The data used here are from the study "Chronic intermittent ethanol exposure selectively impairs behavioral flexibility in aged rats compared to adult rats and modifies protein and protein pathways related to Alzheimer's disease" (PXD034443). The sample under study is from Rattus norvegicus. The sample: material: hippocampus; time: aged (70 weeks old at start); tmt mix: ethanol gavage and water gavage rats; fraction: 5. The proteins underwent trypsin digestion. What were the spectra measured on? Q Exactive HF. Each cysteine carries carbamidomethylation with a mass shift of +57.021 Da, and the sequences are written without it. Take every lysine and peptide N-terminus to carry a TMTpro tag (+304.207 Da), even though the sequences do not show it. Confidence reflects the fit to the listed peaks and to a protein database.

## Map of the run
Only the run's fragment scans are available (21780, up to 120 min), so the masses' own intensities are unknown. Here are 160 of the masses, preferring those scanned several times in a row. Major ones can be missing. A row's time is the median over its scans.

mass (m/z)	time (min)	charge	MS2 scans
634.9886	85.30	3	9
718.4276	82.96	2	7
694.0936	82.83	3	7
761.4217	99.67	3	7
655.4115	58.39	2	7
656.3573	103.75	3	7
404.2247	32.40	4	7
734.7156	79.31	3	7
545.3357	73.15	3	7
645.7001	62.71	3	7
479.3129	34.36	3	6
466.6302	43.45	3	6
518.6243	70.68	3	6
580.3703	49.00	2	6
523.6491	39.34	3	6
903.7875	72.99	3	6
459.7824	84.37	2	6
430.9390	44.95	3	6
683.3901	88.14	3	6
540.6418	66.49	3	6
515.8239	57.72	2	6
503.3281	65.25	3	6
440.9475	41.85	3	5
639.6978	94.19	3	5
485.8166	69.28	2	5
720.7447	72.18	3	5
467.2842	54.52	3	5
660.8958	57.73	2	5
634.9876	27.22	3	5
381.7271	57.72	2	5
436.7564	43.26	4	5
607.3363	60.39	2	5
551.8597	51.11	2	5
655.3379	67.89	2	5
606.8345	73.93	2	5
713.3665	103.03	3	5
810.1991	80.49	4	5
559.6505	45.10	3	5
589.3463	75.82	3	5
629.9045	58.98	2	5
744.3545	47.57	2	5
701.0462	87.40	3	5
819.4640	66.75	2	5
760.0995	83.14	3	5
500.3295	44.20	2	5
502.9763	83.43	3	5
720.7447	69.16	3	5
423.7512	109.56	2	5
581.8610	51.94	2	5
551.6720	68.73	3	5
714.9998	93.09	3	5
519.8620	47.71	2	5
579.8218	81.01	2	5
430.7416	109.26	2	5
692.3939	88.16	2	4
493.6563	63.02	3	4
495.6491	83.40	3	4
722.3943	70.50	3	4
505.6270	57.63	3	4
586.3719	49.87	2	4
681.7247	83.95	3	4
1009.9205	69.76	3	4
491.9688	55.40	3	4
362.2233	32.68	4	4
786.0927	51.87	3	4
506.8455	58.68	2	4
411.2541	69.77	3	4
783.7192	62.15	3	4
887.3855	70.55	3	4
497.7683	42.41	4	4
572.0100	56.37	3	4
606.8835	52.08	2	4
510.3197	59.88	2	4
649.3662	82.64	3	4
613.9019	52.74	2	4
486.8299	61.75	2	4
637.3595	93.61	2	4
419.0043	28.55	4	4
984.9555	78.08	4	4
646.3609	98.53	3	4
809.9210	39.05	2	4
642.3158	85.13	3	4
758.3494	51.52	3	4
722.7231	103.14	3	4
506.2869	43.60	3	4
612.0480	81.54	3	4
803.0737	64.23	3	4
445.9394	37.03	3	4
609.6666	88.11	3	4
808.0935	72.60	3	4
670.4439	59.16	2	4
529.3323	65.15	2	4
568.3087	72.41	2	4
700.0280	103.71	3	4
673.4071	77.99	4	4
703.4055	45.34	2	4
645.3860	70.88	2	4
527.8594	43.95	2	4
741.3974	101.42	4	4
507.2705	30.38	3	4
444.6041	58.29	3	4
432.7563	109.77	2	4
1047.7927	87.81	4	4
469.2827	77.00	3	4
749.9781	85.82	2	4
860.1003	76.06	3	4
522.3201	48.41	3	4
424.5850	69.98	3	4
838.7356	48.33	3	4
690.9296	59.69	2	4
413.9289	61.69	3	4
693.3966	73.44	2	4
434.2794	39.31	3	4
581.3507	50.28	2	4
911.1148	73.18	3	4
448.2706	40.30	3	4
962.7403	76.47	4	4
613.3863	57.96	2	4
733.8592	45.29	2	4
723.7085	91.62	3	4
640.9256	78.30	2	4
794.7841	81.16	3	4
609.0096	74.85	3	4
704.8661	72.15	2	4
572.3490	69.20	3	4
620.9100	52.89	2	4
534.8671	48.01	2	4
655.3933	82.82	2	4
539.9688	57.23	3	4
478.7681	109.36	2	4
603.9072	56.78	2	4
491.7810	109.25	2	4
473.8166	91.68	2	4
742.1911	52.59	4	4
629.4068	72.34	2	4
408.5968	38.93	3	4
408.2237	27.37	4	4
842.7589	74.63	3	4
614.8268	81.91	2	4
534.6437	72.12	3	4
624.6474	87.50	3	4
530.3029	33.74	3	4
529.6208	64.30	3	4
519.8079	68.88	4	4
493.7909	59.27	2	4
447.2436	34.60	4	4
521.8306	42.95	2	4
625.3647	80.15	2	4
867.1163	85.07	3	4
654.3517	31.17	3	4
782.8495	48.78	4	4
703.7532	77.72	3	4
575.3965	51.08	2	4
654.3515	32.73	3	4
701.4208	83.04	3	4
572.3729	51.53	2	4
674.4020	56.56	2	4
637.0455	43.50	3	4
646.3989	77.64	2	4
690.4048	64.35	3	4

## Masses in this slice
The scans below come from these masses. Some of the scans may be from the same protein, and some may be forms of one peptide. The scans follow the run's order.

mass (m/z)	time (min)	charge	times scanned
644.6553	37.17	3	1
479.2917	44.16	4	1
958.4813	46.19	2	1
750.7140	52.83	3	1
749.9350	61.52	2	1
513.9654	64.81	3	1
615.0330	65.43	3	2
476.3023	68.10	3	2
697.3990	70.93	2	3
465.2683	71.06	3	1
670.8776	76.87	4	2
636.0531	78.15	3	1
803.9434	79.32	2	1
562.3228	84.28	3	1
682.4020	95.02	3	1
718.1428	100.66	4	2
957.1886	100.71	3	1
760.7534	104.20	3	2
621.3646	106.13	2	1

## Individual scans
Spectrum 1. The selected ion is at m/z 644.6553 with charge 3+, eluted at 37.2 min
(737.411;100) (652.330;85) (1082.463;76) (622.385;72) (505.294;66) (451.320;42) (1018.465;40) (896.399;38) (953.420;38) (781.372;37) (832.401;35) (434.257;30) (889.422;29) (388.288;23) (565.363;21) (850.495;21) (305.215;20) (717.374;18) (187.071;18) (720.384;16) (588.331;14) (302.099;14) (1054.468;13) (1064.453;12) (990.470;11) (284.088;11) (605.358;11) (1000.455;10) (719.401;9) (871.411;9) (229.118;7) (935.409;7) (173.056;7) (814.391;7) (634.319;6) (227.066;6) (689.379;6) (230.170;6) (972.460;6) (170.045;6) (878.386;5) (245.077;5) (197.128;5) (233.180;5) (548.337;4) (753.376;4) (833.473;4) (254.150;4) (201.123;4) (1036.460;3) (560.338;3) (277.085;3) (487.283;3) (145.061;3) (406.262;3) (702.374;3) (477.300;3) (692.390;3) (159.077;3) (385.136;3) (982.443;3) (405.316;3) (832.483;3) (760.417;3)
Candidate: EAM[+15.9949]EDGEIDGNK (0.99)
Source protein: Nucleolin (Ncl, P13383)
Annotated peaks: 737.411 y(4), 652.330 b(3), 1082.463 b(7), 622.385 y(3), 505.294 b(2), 451.320 y(1), 1018.465 b(7)-CH4SO, 896.399 b(5), 953.420 b(6), 781.372 b(4), 832.401 b(5)-CH4SO, 434.257 b(1), 889.422 b(6)-CH4SO, 565.363 y(2), 850.495 y(5), 305.215 intact tag, 717.374 b(4)-CH4SO, 187.071 internal-GE, 720.384 y(4)-NH3, 588.331 b(3)-CH4SO, 302.099 internal-EDG, 1054.468 a(7), 1064.453 b(7)-H2O, 284.088 internal-EDG-H2O, 605.358 y(3)-NH3, 719.401 y(4)-H2O, 229.118 internal-ID, 935.409 b(6)-H2O, 173.056 internal-DG, 634.319 b(3)-H2O, 227.066 internal-ED-H2O, 878.386 b(5)-H2O, 245.077 internal-ED, 548.337 y(2)-NH3, 753.376 a(4), 833.473 y(5)-NH3, 201.123 internal-ID-CO, 277.085 internal-M[+15.9949]E, 487.283 b(2)-H2O, 145.061 internal-DG-CO, 406.262 a(1), 477.300 a(2), 159.077 internal-GE-CO, 832.483 y(5)-H2O

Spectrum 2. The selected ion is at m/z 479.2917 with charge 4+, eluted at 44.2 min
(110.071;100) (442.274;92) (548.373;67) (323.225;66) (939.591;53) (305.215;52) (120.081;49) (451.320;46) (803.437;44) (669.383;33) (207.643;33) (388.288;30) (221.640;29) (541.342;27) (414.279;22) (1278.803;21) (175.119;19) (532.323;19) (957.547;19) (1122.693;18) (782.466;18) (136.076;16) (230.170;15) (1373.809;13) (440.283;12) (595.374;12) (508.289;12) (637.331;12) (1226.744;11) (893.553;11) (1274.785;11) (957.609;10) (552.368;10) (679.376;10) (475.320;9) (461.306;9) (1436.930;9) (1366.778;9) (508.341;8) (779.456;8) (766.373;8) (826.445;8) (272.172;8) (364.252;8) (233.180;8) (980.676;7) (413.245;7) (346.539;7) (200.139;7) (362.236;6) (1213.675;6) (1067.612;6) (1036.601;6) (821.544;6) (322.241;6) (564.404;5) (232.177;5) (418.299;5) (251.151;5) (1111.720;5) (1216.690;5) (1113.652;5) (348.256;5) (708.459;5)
Candidate: HVFDMKPK (0.99)
Source protein: GTP-binding protein 4 (Gtpbp4, Q99P77)
Annotated peaks: 110.071 H immonium, 442.274 b(1), 548.373 y(2), 305.215 intact tag, 120.081 F immonium, 451.320 y(1), 803.437 b(4), 221.640 b(1)^2, 541.342 b(2), 414.279 a(1), 1373.809 y(6), 1226.744 y(5), 679.376 internal-DMK, 1366.778 b(6), 826.445 internal-FDMK, 980.676 y(3), 1111.720 y(4)

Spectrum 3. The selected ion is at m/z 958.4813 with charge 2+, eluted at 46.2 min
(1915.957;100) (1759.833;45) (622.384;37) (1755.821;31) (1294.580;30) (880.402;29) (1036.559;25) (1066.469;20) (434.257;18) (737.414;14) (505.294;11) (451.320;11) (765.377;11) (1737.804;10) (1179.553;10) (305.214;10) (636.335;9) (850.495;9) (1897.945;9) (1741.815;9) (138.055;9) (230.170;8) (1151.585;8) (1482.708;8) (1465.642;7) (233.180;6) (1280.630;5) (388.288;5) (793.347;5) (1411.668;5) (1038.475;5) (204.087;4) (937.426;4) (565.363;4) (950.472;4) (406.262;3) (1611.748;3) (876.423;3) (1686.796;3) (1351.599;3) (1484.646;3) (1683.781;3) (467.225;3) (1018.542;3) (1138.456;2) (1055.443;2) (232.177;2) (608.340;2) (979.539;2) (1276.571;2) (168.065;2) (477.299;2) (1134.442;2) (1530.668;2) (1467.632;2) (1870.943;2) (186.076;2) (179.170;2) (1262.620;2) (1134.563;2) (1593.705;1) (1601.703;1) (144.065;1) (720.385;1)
Relative to scan 1, this peptide measures about 16.00 Da lighter. Shared peaks include scan 1's b(1), b(2), y(1), y(2), y(3), y(4) and y(5). Moved by the same mass: scan 1's b(3) to 636.335, b(4) to 765.377, b(5) to 880.402, b(6) to 937.426, b(7) to 1066.469.
Candidate: EAMEDGEIDGNK (0.99)
Source protein: Nucleolin (Ncl, P13383)
Annotated peaks: 1915.957 p, 622.384 y(3), 1294.580 b(9), 880.402 b(5), 1036.559 y(7), 1066.469 b(7), 434.257 b(1), 737.414 y(4), 505.294 b(2), 451.320 y(1), 765.377 b(4), 1179.553 b(8), 305.214 intact tag, 636.335 b(3), 850.495 y(5), 1151.585 y(8), 1482.708 y(11), 1465.642 b(11), 1280.630 y(9), 1411.668 y(10), 1038.475 a(7), 937.426 b(6), 565.363 y(2), 406.262 a(1), 1351.599 b(10), 1018.542 y(7)-H2O, 608.340 a(3), 979.539 y(6), 1276.571 b(9)-H2O, 477.299 a(2), 1262.620 y(9)-H2O, 1134.563 y(8)-NH3, 720.385 y(4)-NH3

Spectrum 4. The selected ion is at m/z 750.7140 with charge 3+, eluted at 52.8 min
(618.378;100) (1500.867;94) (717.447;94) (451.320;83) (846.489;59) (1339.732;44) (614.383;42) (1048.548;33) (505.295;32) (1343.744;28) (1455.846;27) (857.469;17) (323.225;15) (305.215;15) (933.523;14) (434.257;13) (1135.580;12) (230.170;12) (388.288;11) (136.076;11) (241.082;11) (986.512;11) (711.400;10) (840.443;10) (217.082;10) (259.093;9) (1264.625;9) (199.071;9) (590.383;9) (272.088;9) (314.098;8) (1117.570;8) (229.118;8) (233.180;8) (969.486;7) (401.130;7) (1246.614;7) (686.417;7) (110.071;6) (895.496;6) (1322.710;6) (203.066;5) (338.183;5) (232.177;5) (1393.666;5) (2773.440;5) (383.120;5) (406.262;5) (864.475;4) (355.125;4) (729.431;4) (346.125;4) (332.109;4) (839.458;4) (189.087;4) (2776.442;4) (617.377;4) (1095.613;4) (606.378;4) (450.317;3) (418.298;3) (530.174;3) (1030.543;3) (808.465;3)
Candidate: EAIVESDSEEENYK (0.99)
Source protein: Vacuolar protein sorting 13 homolog A (Vps13a, A0A8I5ZVN0)
Annotated peaks: 618.378 b(3), 717.447 b(4), 451.320 y(1), 846.489 b(5), 614.383 y(2), 1048.548 b(7), 505.295 b(2), 857.469 y(4), 305.215 intact tag, 933.523 b(6), 434.257 b(1), 1135.580 b(8), 136.076 Y immonium, 241.082 internal-EE-H2O, 986.512 y(5), 711.400 y(3)-NH3, 840.443 y(4)-NH3, 217.082 internal-ES, 259.093 internal-EE, 1264.625 b(9), 199.071 internal-ES-H2O, 590.383 a(3), 314.098 internal-ESD-H2O, 1117.570 b(8)-H2O, 229.118 internal-VE, 969.486 y(5)-NH3, 1246.614 b(9)-H2O, 203.066 internal-SD, 1393.666 b(10), 406.262 a(1), 346.125 internal-SEE, 332.109 internal-ESD, 839.458 y(4)-H2O, 189.087 internal-ES-CO, 1030.543 b(7)-H2O
Likely co-fragmented peptide: TSISGNWK, charge 2, m/z 750.94; its peaks: 606.378 b(3), 808.465 y(4), 864.475 b(6), 895.496 y(5), 1095.613 y(7)

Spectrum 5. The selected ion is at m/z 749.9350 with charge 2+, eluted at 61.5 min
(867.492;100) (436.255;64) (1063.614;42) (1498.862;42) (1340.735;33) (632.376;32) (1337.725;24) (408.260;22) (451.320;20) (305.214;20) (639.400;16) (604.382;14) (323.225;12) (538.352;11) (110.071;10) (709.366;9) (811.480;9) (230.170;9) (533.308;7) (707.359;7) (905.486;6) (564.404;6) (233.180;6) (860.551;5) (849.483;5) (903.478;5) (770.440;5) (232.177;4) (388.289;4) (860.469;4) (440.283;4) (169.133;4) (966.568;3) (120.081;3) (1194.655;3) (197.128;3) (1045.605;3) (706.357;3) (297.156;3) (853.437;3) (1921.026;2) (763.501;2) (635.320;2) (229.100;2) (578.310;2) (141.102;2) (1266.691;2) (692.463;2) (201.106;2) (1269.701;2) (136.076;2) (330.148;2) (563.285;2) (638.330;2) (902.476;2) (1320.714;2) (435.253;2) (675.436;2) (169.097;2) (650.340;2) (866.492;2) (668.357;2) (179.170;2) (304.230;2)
Candidate: MPVPMTSK (0.99)
Source protein: Enhancer trap locus 4 (Etl4, A0A8I6GEH8)
Annotated peaks: 867.492 y(5), 436.255 b(1), 1063.614 y(7), 1498.862 p, 632.376 b(3), 408.260 a(1), 451.320 y(1), 305.214 intact tag, 639.400 y(3), 604.382 a(3), 538.352 y(2), 533.308 b(2), 849.483 y(5)-H2O, 770.440 y(4), 860.469 b(5), 169.133 internal-PV-CO, 966.568 y(6), 197.128 internal-PV, 1045.605 y(7)-H2O, 229.100 internal-PM, 201.106 internal-PM-CO, 330.148 internal-PMT

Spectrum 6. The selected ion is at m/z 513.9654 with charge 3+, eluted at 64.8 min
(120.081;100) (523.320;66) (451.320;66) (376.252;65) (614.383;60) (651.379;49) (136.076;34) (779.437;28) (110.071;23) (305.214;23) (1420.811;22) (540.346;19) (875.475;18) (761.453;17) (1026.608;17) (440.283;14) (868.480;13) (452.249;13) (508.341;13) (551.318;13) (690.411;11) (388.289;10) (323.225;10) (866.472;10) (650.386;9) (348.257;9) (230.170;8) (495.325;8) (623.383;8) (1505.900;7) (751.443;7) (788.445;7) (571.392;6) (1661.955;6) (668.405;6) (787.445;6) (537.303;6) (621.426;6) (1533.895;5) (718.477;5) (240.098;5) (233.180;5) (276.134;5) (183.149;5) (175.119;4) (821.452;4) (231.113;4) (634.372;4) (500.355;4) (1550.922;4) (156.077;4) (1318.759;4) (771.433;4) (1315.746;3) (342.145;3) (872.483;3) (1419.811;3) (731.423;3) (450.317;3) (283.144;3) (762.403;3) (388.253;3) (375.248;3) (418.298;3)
Candidate: AFQQFYK (0.99)
Source protein: C-Jun-amino-terminal kinase-interacting protein 1 (Mapk8ip1, Q9R237)
Annotated peaks: 120.081 F immonium, 523.320 b(2), 451.320 y(1), 376.252 b(1), 614.383 y(2), 651.379 b(3), 136.076 Y immonium, 779.437 b(4), 305.214 intact tag, 761.453 y(3), 348.257 a(1), 495.325 a(2), 623.383 a(3), 751.443 a(4), 276.134 internal-FQ, 872.483 y(4)-NH3, 762.403 b(4)-NH3

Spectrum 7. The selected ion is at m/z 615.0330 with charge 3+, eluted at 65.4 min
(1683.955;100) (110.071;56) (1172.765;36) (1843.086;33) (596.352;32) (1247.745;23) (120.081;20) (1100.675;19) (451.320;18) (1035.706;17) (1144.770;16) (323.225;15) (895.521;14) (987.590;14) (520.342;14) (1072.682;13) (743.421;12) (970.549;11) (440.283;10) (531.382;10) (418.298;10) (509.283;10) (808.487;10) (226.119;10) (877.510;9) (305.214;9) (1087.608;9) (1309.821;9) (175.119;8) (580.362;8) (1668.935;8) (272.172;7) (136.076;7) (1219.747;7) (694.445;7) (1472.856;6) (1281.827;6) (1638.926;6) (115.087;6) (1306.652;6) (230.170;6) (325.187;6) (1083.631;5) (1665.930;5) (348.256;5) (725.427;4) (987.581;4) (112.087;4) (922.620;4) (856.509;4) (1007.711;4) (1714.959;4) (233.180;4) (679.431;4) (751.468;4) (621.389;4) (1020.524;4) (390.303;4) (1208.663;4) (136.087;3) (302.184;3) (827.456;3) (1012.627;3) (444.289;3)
Candidate: RPTTLNLFPQVPR (0.99)
Source protein: C-Jun-amino-terminal kinase-interacting protein 1 (Mapk8ip1, Q9R237)
Annotated peaks: 1843.086 p, 596.352 y(5), 1247.745 b(8), 120.081 F immonium, 1100.675 b(7), 987.590 b(6), 1072.682 a(7), 743.421 y(6), 970.549 y(8), 305.214 intact tag, 175.119 y(1), 272.172 y(2), 1219.747 a(8), 1472.856 b(10), 325.187 internal-PQV, 1083.631 y(9), 112.087 R-NH3 immonium, 856.509 y(7)

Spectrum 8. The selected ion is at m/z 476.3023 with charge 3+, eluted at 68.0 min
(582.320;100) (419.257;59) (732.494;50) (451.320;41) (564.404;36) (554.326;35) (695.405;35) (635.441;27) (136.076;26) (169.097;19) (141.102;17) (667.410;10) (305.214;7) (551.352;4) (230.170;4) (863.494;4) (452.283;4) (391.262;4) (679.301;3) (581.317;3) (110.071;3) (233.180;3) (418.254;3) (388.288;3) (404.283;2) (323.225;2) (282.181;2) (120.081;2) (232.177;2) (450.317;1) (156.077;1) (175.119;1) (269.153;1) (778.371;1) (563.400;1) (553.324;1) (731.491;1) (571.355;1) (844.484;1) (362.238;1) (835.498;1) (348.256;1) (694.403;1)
Candidate: NYLPALK (0.99)
Source protein: Vacuolar protein sorting 13 homolog A (Vps13a, A0A8I5ZVN0)
Annotated peaks: 582.320 b(2), 419.257 b(1), 732.494 y(4), 451.320 y(1), 564.404 y(2), 554.326 a(2), 695.405 b(3), 635.441 y(3), 136.076 Y immonium, 169.097 internal-PA, 141.102 internal-PA-CO, 667.410 a(3), 305.214 intact tag, 863.494 b(5), 391.262 a(1), 282.181 internal-LPA, 835.498 a(5)

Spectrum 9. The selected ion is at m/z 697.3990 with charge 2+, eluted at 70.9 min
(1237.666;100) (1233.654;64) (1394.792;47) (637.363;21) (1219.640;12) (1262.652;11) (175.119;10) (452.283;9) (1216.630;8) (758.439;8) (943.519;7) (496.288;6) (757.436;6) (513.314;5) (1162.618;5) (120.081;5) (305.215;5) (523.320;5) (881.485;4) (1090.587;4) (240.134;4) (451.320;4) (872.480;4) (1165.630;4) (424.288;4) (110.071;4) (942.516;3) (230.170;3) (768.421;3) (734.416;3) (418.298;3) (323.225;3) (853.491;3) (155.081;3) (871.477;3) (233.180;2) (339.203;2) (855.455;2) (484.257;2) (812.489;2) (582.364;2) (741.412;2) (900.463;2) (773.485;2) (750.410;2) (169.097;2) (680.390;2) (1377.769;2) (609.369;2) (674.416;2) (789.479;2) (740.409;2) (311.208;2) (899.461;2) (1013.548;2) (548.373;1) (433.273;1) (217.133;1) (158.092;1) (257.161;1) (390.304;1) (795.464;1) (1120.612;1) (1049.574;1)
Candidate: FANPFPAAVR (0.99)
Source protein: Propionyl-CoA carboxylase beta chain, mitochondrial (Pccb, P07633)
Annotated peaks: 637.363 b(3), 175.119 y(1), 452.283 b(1), 496.288 y(5)-NH3, 757.436 y(7), 513.314 y(5), 120.081 F immonium, 305.215 intact tag, 523.320 b(2), 881.485 b(5), 240.134 internal-PAA, 424.288 a(1), 942.516 y(9), 734.416 b(4), 853.491 a(5), 871.477 y(8), 339.203 internal-PAAV, 484.257 internal-PFPAA, 609.369 a(3), 740.409 y(7)-NH3, 158.092 y(1)-NH3, 257.161 y(5)^2, 1120.612 b(8), 1049.574 b(7)

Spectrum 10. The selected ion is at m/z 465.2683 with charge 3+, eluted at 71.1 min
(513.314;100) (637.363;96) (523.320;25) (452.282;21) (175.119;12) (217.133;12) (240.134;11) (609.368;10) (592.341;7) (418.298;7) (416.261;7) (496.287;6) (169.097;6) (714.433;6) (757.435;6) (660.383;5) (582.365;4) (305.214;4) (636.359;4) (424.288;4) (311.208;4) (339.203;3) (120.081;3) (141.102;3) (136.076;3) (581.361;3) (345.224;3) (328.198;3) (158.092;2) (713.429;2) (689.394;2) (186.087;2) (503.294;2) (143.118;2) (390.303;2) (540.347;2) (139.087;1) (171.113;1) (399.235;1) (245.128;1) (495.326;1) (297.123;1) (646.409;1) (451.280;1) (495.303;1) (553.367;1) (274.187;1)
The same neutral mass as scan 9, in a different charge state and at about the same time. Shared peaks include scan 9's b(1), b(2), b(3), y(1), y(5) and y(7).
Candidate: FANPFPAAVR (0.99)
Source protein: Propionyl-CoA carboxylase beta chain, mitochondrial (Pccb, P07633)
Annotated peaks: 513.314 y(5), 637.363 b(3), 523.320 b(2), 452.282 b(1), 175.119 y(1), 217.133 internal-PF-CO, 240.134 internal-PAA, 609.368 a(3), 416.261 y(4), 496.287 y(5)-NH3, 169.097 internal-PA, 757.435 y(7), 660.383 y(6), 305.214 intact tag, 424.288 a(1), 339.203 internal-PAAV, 120.081 F immonium, 141.102 internal-PA-CO, 345.224 y(3), 328.198 y(3)-NH3, 158.092 y(1)-NH3, 186.087 internal-AN, 143.118 internal-AV-CO, 171.113 internal-AV, 399.235 y(4)-NH3, 245.128 internal-PF, 495.326 a(2), 274.187 y(2)

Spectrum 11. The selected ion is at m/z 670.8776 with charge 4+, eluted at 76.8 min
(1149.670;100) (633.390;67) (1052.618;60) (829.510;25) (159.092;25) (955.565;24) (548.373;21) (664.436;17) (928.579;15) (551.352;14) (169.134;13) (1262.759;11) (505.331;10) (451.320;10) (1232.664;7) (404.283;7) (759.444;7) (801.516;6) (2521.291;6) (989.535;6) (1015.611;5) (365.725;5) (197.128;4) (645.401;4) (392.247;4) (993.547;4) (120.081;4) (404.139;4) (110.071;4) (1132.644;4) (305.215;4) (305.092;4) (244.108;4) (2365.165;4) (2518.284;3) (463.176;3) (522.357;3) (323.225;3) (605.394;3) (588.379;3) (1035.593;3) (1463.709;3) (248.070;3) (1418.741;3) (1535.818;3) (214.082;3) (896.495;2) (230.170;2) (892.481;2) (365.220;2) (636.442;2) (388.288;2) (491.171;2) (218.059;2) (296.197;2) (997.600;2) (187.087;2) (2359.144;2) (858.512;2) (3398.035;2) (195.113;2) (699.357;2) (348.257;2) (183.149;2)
Candidate: SLQPVVSCGWLPPPVNGHK (0.99)
Source protein: Sushi domain containing 2 (Susd2, A0A0G2K0Q8)
Annotated peaks: 1149.670 y(8), 633.390 b(3), 1052.618 y(7), 829.510 b(5), 159.092 W immonium, 955.565 y(6), 928.579 b(6), 169.134 internal-PV-CO, 1262.759 y(9), 505.331 b(2), 451.320 y(1), 1232.664 b(9), 759.444 y(4), 801.516 a(5), 1015.611 b(7), 197.128 internal-PV, 645.401 y(3), 392.247 b(1), 404.139 internal-CGW, 110.071 H immonium, 1132.644 y(8)-NH3, 305.215 intact tag, 305.092 internal-SCG, 244.108 internal-GW, 605.394 a(3), 588.379 y(2), 1035.593 y(7)-NH3, 248.070 internal-SC, 1418.741 b(10), 491.171 internal-SCGW, 218.059 internal-CG, 296.197 internal-PVV, 997.600 b(7)-H2O, 858.512 y(5), 195.113 internal-PP

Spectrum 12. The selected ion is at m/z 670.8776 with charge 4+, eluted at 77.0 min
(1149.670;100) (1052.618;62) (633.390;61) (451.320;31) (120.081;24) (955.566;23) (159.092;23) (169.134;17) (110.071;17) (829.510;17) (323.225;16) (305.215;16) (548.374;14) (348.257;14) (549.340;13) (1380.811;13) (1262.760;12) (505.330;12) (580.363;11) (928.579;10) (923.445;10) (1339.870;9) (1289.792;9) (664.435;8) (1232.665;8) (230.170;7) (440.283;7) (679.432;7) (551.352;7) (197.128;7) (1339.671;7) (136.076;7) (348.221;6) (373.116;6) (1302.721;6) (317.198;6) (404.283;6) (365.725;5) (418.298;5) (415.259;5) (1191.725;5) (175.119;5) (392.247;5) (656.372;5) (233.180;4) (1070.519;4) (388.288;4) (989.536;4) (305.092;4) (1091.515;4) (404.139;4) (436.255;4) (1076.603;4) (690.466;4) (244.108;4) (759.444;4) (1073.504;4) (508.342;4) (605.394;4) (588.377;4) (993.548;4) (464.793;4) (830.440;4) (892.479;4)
Same precursor as scan 11 and at about the same time. Shared peaks include that scan's b(9), y(1), y(2), y(4), y(6), y(7), y(8) and y(9).
Candidate: SLQPVVSCGWLPPPVNGHK (0.99)
Source protein: Sushi domain containing 2 (Susd2, A0A0G2K0Q8)
Annotated peaks: 1149.670 y(8), 1052.618 y(7), 633.390 b(3), 451.320 y(1), 955.566 y(6), 159.092 W immonium, 169.134 internal-PV-CO, 110.071 H immonium, 829.510 b(5), 305.215 intact tag, 1262.760 y(9), 505.330 b(2), 928.579 b(6), 1232.665 b(9), 197.128 internal-PV, 392.247 b(1), 305.092 internal-SCG, 404.139 internal-CGW, 244.108 internal-GW, 759.444 y(4), 605.394 a(3), 588.377 y(2)

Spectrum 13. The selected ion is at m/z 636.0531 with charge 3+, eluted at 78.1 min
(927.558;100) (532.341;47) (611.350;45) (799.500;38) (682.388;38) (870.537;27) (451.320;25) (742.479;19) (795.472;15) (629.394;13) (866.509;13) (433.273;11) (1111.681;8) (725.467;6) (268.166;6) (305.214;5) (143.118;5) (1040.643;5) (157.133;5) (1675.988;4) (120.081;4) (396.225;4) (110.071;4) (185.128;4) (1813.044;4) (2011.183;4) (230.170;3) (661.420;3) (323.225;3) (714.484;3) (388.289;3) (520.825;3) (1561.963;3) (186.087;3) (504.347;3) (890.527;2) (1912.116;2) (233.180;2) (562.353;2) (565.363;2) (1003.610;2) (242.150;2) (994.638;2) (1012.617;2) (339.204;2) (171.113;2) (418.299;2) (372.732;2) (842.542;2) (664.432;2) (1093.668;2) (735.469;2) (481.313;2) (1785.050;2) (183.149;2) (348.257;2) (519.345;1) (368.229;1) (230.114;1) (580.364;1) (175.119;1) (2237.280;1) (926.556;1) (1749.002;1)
Candidate: QVPLGAGIALACK (0.99)
Source protein: Pyruvate dehydrogenase E1 component subunit alpha, somatic form, mitochondrial (Pdha1, P26284)
Annotated peaks: 927.558 b(7), 532.341 b(2), 611.350 y(2), 799.500 b(5), 682.388 y(3), 870.537 b(6), 451.320 y(1), 742.479 b(4), 795.472 y(4), 629.394 b(3), 866.509 y(5), 433.273 b(1), 1111.681 b(9), 268.166 internal-PLG, 305.214 intact tag, 143.118 internal-LG-CO, 1040.643 b(8), 157.133 internal-IA-CO, 396.225 internal-PLGAG, 185.128 internal-IA, 714.484 a(4), 186.087 internal-GAG, 504.347 a(2), 242.150 internal-LGA, 339.204 internal-PLGA, 171.113 internal-LG, 842.542 a(6), 1093.668 b(9)-H2O

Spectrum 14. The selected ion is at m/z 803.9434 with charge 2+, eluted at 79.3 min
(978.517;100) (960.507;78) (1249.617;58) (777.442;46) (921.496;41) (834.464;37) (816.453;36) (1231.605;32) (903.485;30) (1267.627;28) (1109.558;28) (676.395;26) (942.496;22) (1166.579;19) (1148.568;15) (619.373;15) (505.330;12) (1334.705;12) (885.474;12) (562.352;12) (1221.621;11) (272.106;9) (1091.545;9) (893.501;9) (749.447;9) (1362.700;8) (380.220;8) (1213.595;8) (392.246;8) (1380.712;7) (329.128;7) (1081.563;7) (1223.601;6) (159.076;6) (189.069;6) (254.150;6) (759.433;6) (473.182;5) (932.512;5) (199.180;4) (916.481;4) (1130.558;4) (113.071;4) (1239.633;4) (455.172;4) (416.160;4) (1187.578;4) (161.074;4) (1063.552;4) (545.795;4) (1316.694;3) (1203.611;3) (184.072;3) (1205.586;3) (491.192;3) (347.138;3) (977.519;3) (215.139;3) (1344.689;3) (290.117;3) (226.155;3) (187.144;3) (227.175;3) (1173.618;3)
Candidate: unknown

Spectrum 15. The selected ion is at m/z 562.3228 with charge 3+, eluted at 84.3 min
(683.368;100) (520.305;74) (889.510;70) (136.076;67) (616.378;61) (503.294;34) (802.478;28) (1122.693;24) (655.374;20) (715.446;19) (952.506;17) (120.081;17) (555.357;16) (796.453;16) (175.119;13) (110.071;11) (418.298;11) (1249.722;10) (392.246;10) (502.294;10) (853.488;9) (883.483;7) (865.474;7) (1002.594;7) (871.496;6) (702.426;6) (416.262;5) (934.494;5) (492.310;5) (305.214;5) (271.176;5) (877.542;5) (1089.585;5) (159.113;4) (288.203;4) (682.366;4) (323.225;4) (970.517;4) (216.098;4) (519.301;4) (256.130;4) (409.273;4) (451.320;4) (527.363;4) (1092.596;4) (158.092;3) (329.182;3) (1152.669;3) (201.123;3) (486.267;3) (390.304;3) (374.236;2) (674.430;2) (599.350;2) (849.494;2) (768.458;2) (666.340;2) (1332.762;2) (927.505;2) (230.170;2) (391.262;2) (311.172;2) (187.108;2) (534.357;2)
Candidate: SQYLSSVLSQIR (0.99)
Source protein: Kelch repeat and BTB (POZ) domain containing 2 (Predicted), isoform CRA_a (Kbtbd2, A6K117)
Annotated peaks: 683.368 b(3), 520.305 b(2), 889.510 y(8), 136.076 Y immonium, 616.378 y(5), 503.294 y(4), 802.478 y(7), 655.374 a(3), 715.446 y(6), 952.506 b(6)-H2O, 796.453 b(4), 175.119 y(1), 392.246 b(1), 502.294 b(2)-H2O, 883.483 b(5), 865.474 b(5)-H2O, 1002.594 y(9), 871.496 y(8)-H2O, 416.262 y(3), 492.310 a(2), 305.214 intact tag, 271.176 y(2)-NH3, 159.113 internal-SV-CO, 288.203 y(2), 970.517 b(6), 216.098 internal-SQ, 158.092 y(1)-NH3, 329.182 internal-LSQ, 201.123 internal-LS, 486.267 y(4)-NH3, 599.350 y(5)-NH3, 768.458 a(4), 666.340 b(3)-NH3, 311.172 internal-LSQ-H2O, 187.108 internal-SV

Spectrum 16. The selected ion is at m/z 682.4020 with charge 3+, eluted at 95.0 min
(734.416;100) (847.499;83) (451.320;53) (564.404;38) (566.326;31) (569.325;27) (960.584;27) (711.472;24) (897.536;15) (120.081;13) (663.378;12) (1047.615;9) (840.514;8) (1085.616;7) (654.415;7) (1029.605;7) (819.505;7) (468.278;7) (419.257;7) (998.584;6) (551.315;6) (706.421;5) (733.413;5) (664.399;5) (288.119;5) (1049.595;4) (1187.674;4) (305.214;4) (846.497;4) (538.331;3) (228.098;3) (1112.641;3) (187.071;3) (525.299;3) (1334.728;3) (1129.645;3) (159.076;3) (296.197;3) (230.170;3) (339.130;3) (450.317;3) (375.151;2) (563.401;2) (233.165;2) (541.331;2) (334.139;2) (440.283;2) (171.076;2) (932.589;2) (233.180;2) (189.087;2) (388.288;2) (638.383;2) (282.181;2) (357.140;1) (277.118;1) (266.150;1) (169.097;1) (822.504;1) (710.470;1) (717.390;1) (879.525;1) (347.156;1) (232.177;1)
Candidate: NFPALLSTGEFLK (0.99)
Source protein: Kelch-like 9 (Drosophila) (Klhl9, B5DEL5)
Annotated peaks: 734.416 b(4), 847.499 b(5), 451.320 y(1), 564.404 y(2), 566.326 b(2), 960.584 b(6), 711.472 y(3), 897.536 y(5), 120.081 F immonium, 663.378 b(3), 1047.615 b(7), 840.514 y(4), 1085.616 y(7), 1029.605 b(7)-H2O, 819.505 a(5), 419.257 b(1), 998.584 y(6), 706.421 a(4), 288.119 internal-TGE, 1187.674 b(9)-H2O, 305.214 intact tag, 538.331 a(2), 187.071 internal-GE, 1334.728 b(10), 159.076 internal-TG, 375.151 internal-STGE, 334.139 internal-GEF, 171.076 internal-ST-H2O, 932.589 a(6), 189.087 internal-ST, 282.181 internal-PAL, 277.118 internal-EF, 169.097 internal-PA, 822.504 y(4)-H2O, 717.390 b(4)-NH3, 879.525 y(5)-H2O

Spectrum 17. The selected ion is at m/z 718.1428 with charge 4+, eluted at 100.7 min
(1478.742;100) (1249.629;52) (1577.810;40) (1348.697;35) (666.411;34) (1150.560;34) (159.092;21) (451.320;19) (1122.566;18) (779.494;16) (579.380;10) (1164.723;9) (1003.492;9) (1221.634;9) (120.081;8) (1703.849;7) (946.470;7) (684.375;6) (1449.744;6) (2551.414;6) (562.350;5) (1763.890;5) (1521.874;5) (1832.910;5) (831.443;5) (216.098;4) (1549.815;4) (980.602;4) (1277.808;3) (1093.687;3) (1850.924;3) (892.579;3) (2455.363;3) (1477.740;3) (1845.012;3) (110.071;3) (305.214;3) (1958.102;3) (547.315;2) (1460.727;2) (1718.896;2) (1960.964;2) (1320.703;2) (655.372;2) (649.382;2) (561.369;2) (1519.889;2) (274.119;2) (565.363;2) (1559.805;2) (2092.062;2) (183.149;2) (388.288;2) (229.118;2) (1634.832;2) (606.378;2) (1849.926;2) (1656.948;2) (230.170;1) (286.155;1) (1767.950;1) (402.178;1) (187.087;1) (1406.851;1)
Candidate: NQHFDGFVVEVWSQLLSQK (0.99)
Source protein: Chitinase domain-containing protein 1 (Chid1, A0JPQ9)
Annotated peaks: 1249.629 b(8), 1348.697 b(9), 666.411 y(3), 1150.560 b(7), 159.092 W immonium, 451.320 y(1), 1122.566 a(7), 779.494 y(4), 579.380 y(2), 1003.492 b(6), 1221.634 a(8), 120.081 F immonium, 946.470 b(5), 684.375 b(3), 1449.744 a(10), 562.350 y(2)-NH3, 831.443 b(4), 216.098 internal-SQ, 892.579 y(5), 1477.740 b(10), 110.071 H immonium, 305.214 intact tag, 547.315 b(2), 1960.964 b(14)-NH3, 1320.703 a(9), 649.382 y(3)-NH3, 561.369 y(2)-H2O, 274.119 internal-WS, 229.118 internal-VE, 1849.926 b(13), 286.155 internal-VW, 402.178 internal-WSQ

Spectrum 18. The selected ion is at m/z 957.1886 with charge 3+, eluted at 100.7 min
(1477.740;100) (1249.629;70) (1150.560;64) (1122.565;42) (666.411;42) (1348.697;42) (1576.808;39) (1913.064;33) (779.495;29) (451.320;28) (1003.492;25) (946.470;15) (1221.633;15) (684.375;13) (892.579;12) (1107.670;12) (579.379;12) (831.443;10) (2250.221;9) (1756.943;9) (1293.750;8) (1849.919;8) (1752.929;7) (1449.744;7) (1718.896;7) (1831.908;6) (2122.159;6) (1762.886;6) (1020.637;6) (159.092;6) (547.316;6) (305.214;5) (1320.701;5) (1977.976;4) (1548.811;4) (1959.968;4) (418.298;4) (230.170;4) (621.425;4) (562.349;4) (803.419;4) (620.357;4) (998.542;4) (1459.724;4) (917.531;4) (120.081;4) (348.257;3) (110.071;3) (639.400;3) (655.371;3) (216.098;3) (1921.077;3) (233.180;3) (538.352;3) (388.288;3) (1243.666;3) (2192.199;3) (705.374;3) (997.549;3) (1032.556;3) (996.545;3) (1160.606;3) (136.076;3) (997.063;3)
The same neutral mass as scan 17, at another charge and at about the same time. Recurring here: that scan's b(9), b(10), b(13), y(1), y(2), y(3), y(4) and y(5).
Candidate: NQHFDGFVVEVWSQLLSQK (0.99)
Source protein: Chitinase domain-containing protein 1 (Chid1, A0JPQ9)
Annotated peaks: 1477.740 b(10), 1249.629 b(8), 1150.560 b(7), 1122.565 a(7), 666.411 y(3), 1348.697 b(9), 1576.808 b(11), 779.495 y(4), 451.320 y(1), 1003.492 b(6), 946.470 b(5), 1221.633 a(8), 684.375 b(3), 892.579 y(5), 1107.670 y(7), 579.379 y(2), 831.443 b(4), 1293.750 y(8), 1849.919 b(13), 1449.744 a(10), 1831.908 b(13)-H2O, 1762.886 b(12), 1020.637 y(6), 159.092 W immonium, 547.316 b(2), 305.214 intact tag, 1320.701 a(9), 1977.976 b(14), 1548.811 a(11), 1959.968 b(14)-H2O, 562.349 y(2)-NH3, 1459.724 b(10)-H2O, 120.081 F immonium, 110.071 H immonium, 216.098 internal-SQ

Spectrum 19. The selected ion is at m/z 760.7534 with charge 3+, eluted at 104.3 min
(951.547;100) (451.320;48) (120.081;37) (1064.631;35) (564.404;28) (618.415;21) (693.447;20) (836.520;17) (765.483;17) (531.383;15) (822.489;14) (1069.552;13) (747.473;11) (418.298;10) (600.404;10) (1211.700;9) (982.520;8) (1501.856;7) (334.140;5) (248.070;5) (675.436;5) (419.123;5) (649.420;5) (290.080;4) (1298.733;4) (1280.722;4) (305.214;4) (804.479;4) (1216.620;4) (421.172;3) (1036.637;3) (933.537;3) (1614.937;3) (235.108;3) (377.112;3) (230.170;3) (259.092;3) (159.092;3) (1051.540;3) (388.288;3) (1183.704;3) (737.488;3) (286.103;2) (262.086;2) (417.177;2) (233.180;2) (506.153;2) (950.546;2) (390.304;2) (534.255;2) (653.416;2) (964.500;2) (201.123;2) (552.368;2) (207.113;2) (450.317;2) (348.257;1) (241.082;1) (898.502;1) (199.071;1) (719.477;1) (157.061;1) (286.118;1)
Candidate: LLSFADLFSCEELK (0.99)
Source protein: Kelch repeat and BTB (POZ) domain containing 2 (Predicted), isoform CRA_a (Kbtbd2, A6K117)
Annotated peaks: 951.547 b(6), 451.320 y(1), 120.081 F immonium, 1064.631 b(7), 564.404 y(2), 618.415 b(3), 693.447 y(3), 836.520 b(5), 765.483 b(4), 531.383 b(2), 822.489 y(4), 1069.552 y(6), 747.473 b(4)-H2O, 418.298 b(1), 600.404 b(3)-H2O, 1211.700 b(8), 982.520 y(5), 334.140 internal-FAD, 248.070 internal-SC, 675.436 y(3)-H2O, 419.123 internal-CEE, 290.080 internal-CE, 1298.733 b(9), 1280.722 b(9)-H2O, 305.214 intact tag, 804.479 y(4)-H2O, 1216.620 y(7), 421.172 internal-SFAD, 1036.637 a(7), 933.537 b(6)-H2O, 235.108 internal-SF, 377.112 internal-SCE, 259.092 internal-EE, 1051.540 y(6)-H2O, 1183.704 a(8), 737.488 a(4), 262.086 internal-CE-CO, 506.153 internal-SCEE, 390.304 a(1), 964.500 y(5)-H2O, 201.123 internal-LS, 207.113 internal-SF-CO, 241.082 internal-EE-H2O

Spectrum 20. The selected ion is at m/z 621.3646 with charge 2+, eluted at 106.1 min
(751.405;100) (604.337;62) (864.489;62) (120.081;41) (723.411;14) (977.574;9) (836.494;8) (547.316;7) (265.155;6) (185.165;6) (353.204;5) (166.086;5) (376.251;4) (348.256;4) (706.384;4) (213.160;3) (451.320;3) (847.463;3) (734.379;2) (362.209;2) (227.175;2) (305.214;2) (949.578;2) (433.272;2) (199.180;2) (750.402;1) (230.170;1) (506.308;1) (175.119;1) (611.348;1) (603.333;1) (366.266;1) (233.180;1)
Candidate: AGNGFLLVF (0.99)
Source protein: Ras-related protein R-Ras (Rras, D3Z8L7)
Annotated peaks: 751.405 b(5), 604.337 b(4), 864.489 b(6), 120.081 F immonium, 723.411 a(5), 977.574 b(7), 836.494 a(6), 547.316 b(3), 265.155 y(2), 185.165 internal-LV-CO, 166.086 y(1), 376.251 b(1), 348.256 a(1), 213.160 internal-LV, 847.463 b(6)-NH3, 734.379 b(5)-NH3, 227.175 internal-LL, 305.214 intact tag, 949.578 a(7), 433.272 b(2), 199.180 internal-LL-CO

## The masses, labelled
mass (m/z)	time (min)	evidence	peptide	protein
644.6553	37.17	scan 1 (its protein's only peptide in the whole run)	EAM[+15.9949]EDGEIDGNK	Ncl (rests on one peptide)
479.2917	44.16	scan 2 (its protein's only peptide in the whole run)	HVFDMKPK	Gtpbp4 (rests on one peptide)
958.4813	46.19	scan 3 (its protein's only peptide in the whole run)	EAMEDGEIDGNK	Ncl (rests on one peptide)
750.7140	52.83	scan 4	EAIVESDSEEENYK	Vps13a
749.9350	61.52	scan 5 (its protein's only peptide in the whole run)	MPVPMTSK	Etl4 (rests on one peptide)
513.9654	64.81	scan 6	AFQQFYK	Mapk8ip1
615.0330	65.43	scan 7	RPTTLNLFPQVPR	Mapk8ip1
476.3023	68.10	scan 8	NYLPALK	Vps13a
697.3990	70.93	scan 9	FANPFPAAVR	Pccb
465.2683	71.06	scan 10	FANPFPAAVR	Pccb
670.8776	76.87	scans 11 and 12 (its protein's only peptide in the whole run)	SLQPVVSCGWLPPPVNGHK	Susd2 (rests on one peptide)
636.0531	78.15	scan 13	QVPLGAGIALACK	Pdha1
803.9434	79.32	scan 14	unknown	-
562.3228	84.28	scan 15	SQYLSSVLSQIR	Kbtbd2
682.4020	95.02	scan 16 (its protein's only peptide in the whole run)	NFPALLSTGEFLK	Klhl9 (rests on one peptide)
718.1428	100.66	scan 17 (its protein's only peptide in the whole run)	NQHFDGFVVEVWSQLLSQK	Chid1 (rests on one peptide)
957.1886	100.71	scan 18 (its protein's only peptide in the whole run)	NQHFDGFVVEVWSQLLSQK	Chid1 (rests on one peptide)
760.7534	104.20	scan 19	LLSFADLFSCEELK	Kbtbd2
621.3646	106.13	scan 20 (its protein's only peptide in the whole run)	AGNGFLLVF	Rras (rests on one peptide)

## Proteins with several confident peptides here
- Scans 4 and 8: 2 peptides of Vacuolar protein sorting 13 homolog A (Vps13a, A0A8I5ZVN0). These scans cover residues 1805-1818 and 3040-3046 of its 3456 residues.
- Scans 6 and 7: 2 peptides of C-Jun-amino-terminal kinase-interacting protein 1 (Mapk8ip1, Q9R237). These scans cover residues 157-169 and 687-693 of its 708 residues.
- Scans 15 and 19: 2 peptides of Kelch repeat and BTB (POZ) domain containing 2 (Predicted), isoform CRA_a (Kbtbd2, A6K117). These scans cover residues 136-149 and 210-221 of its 623 residues.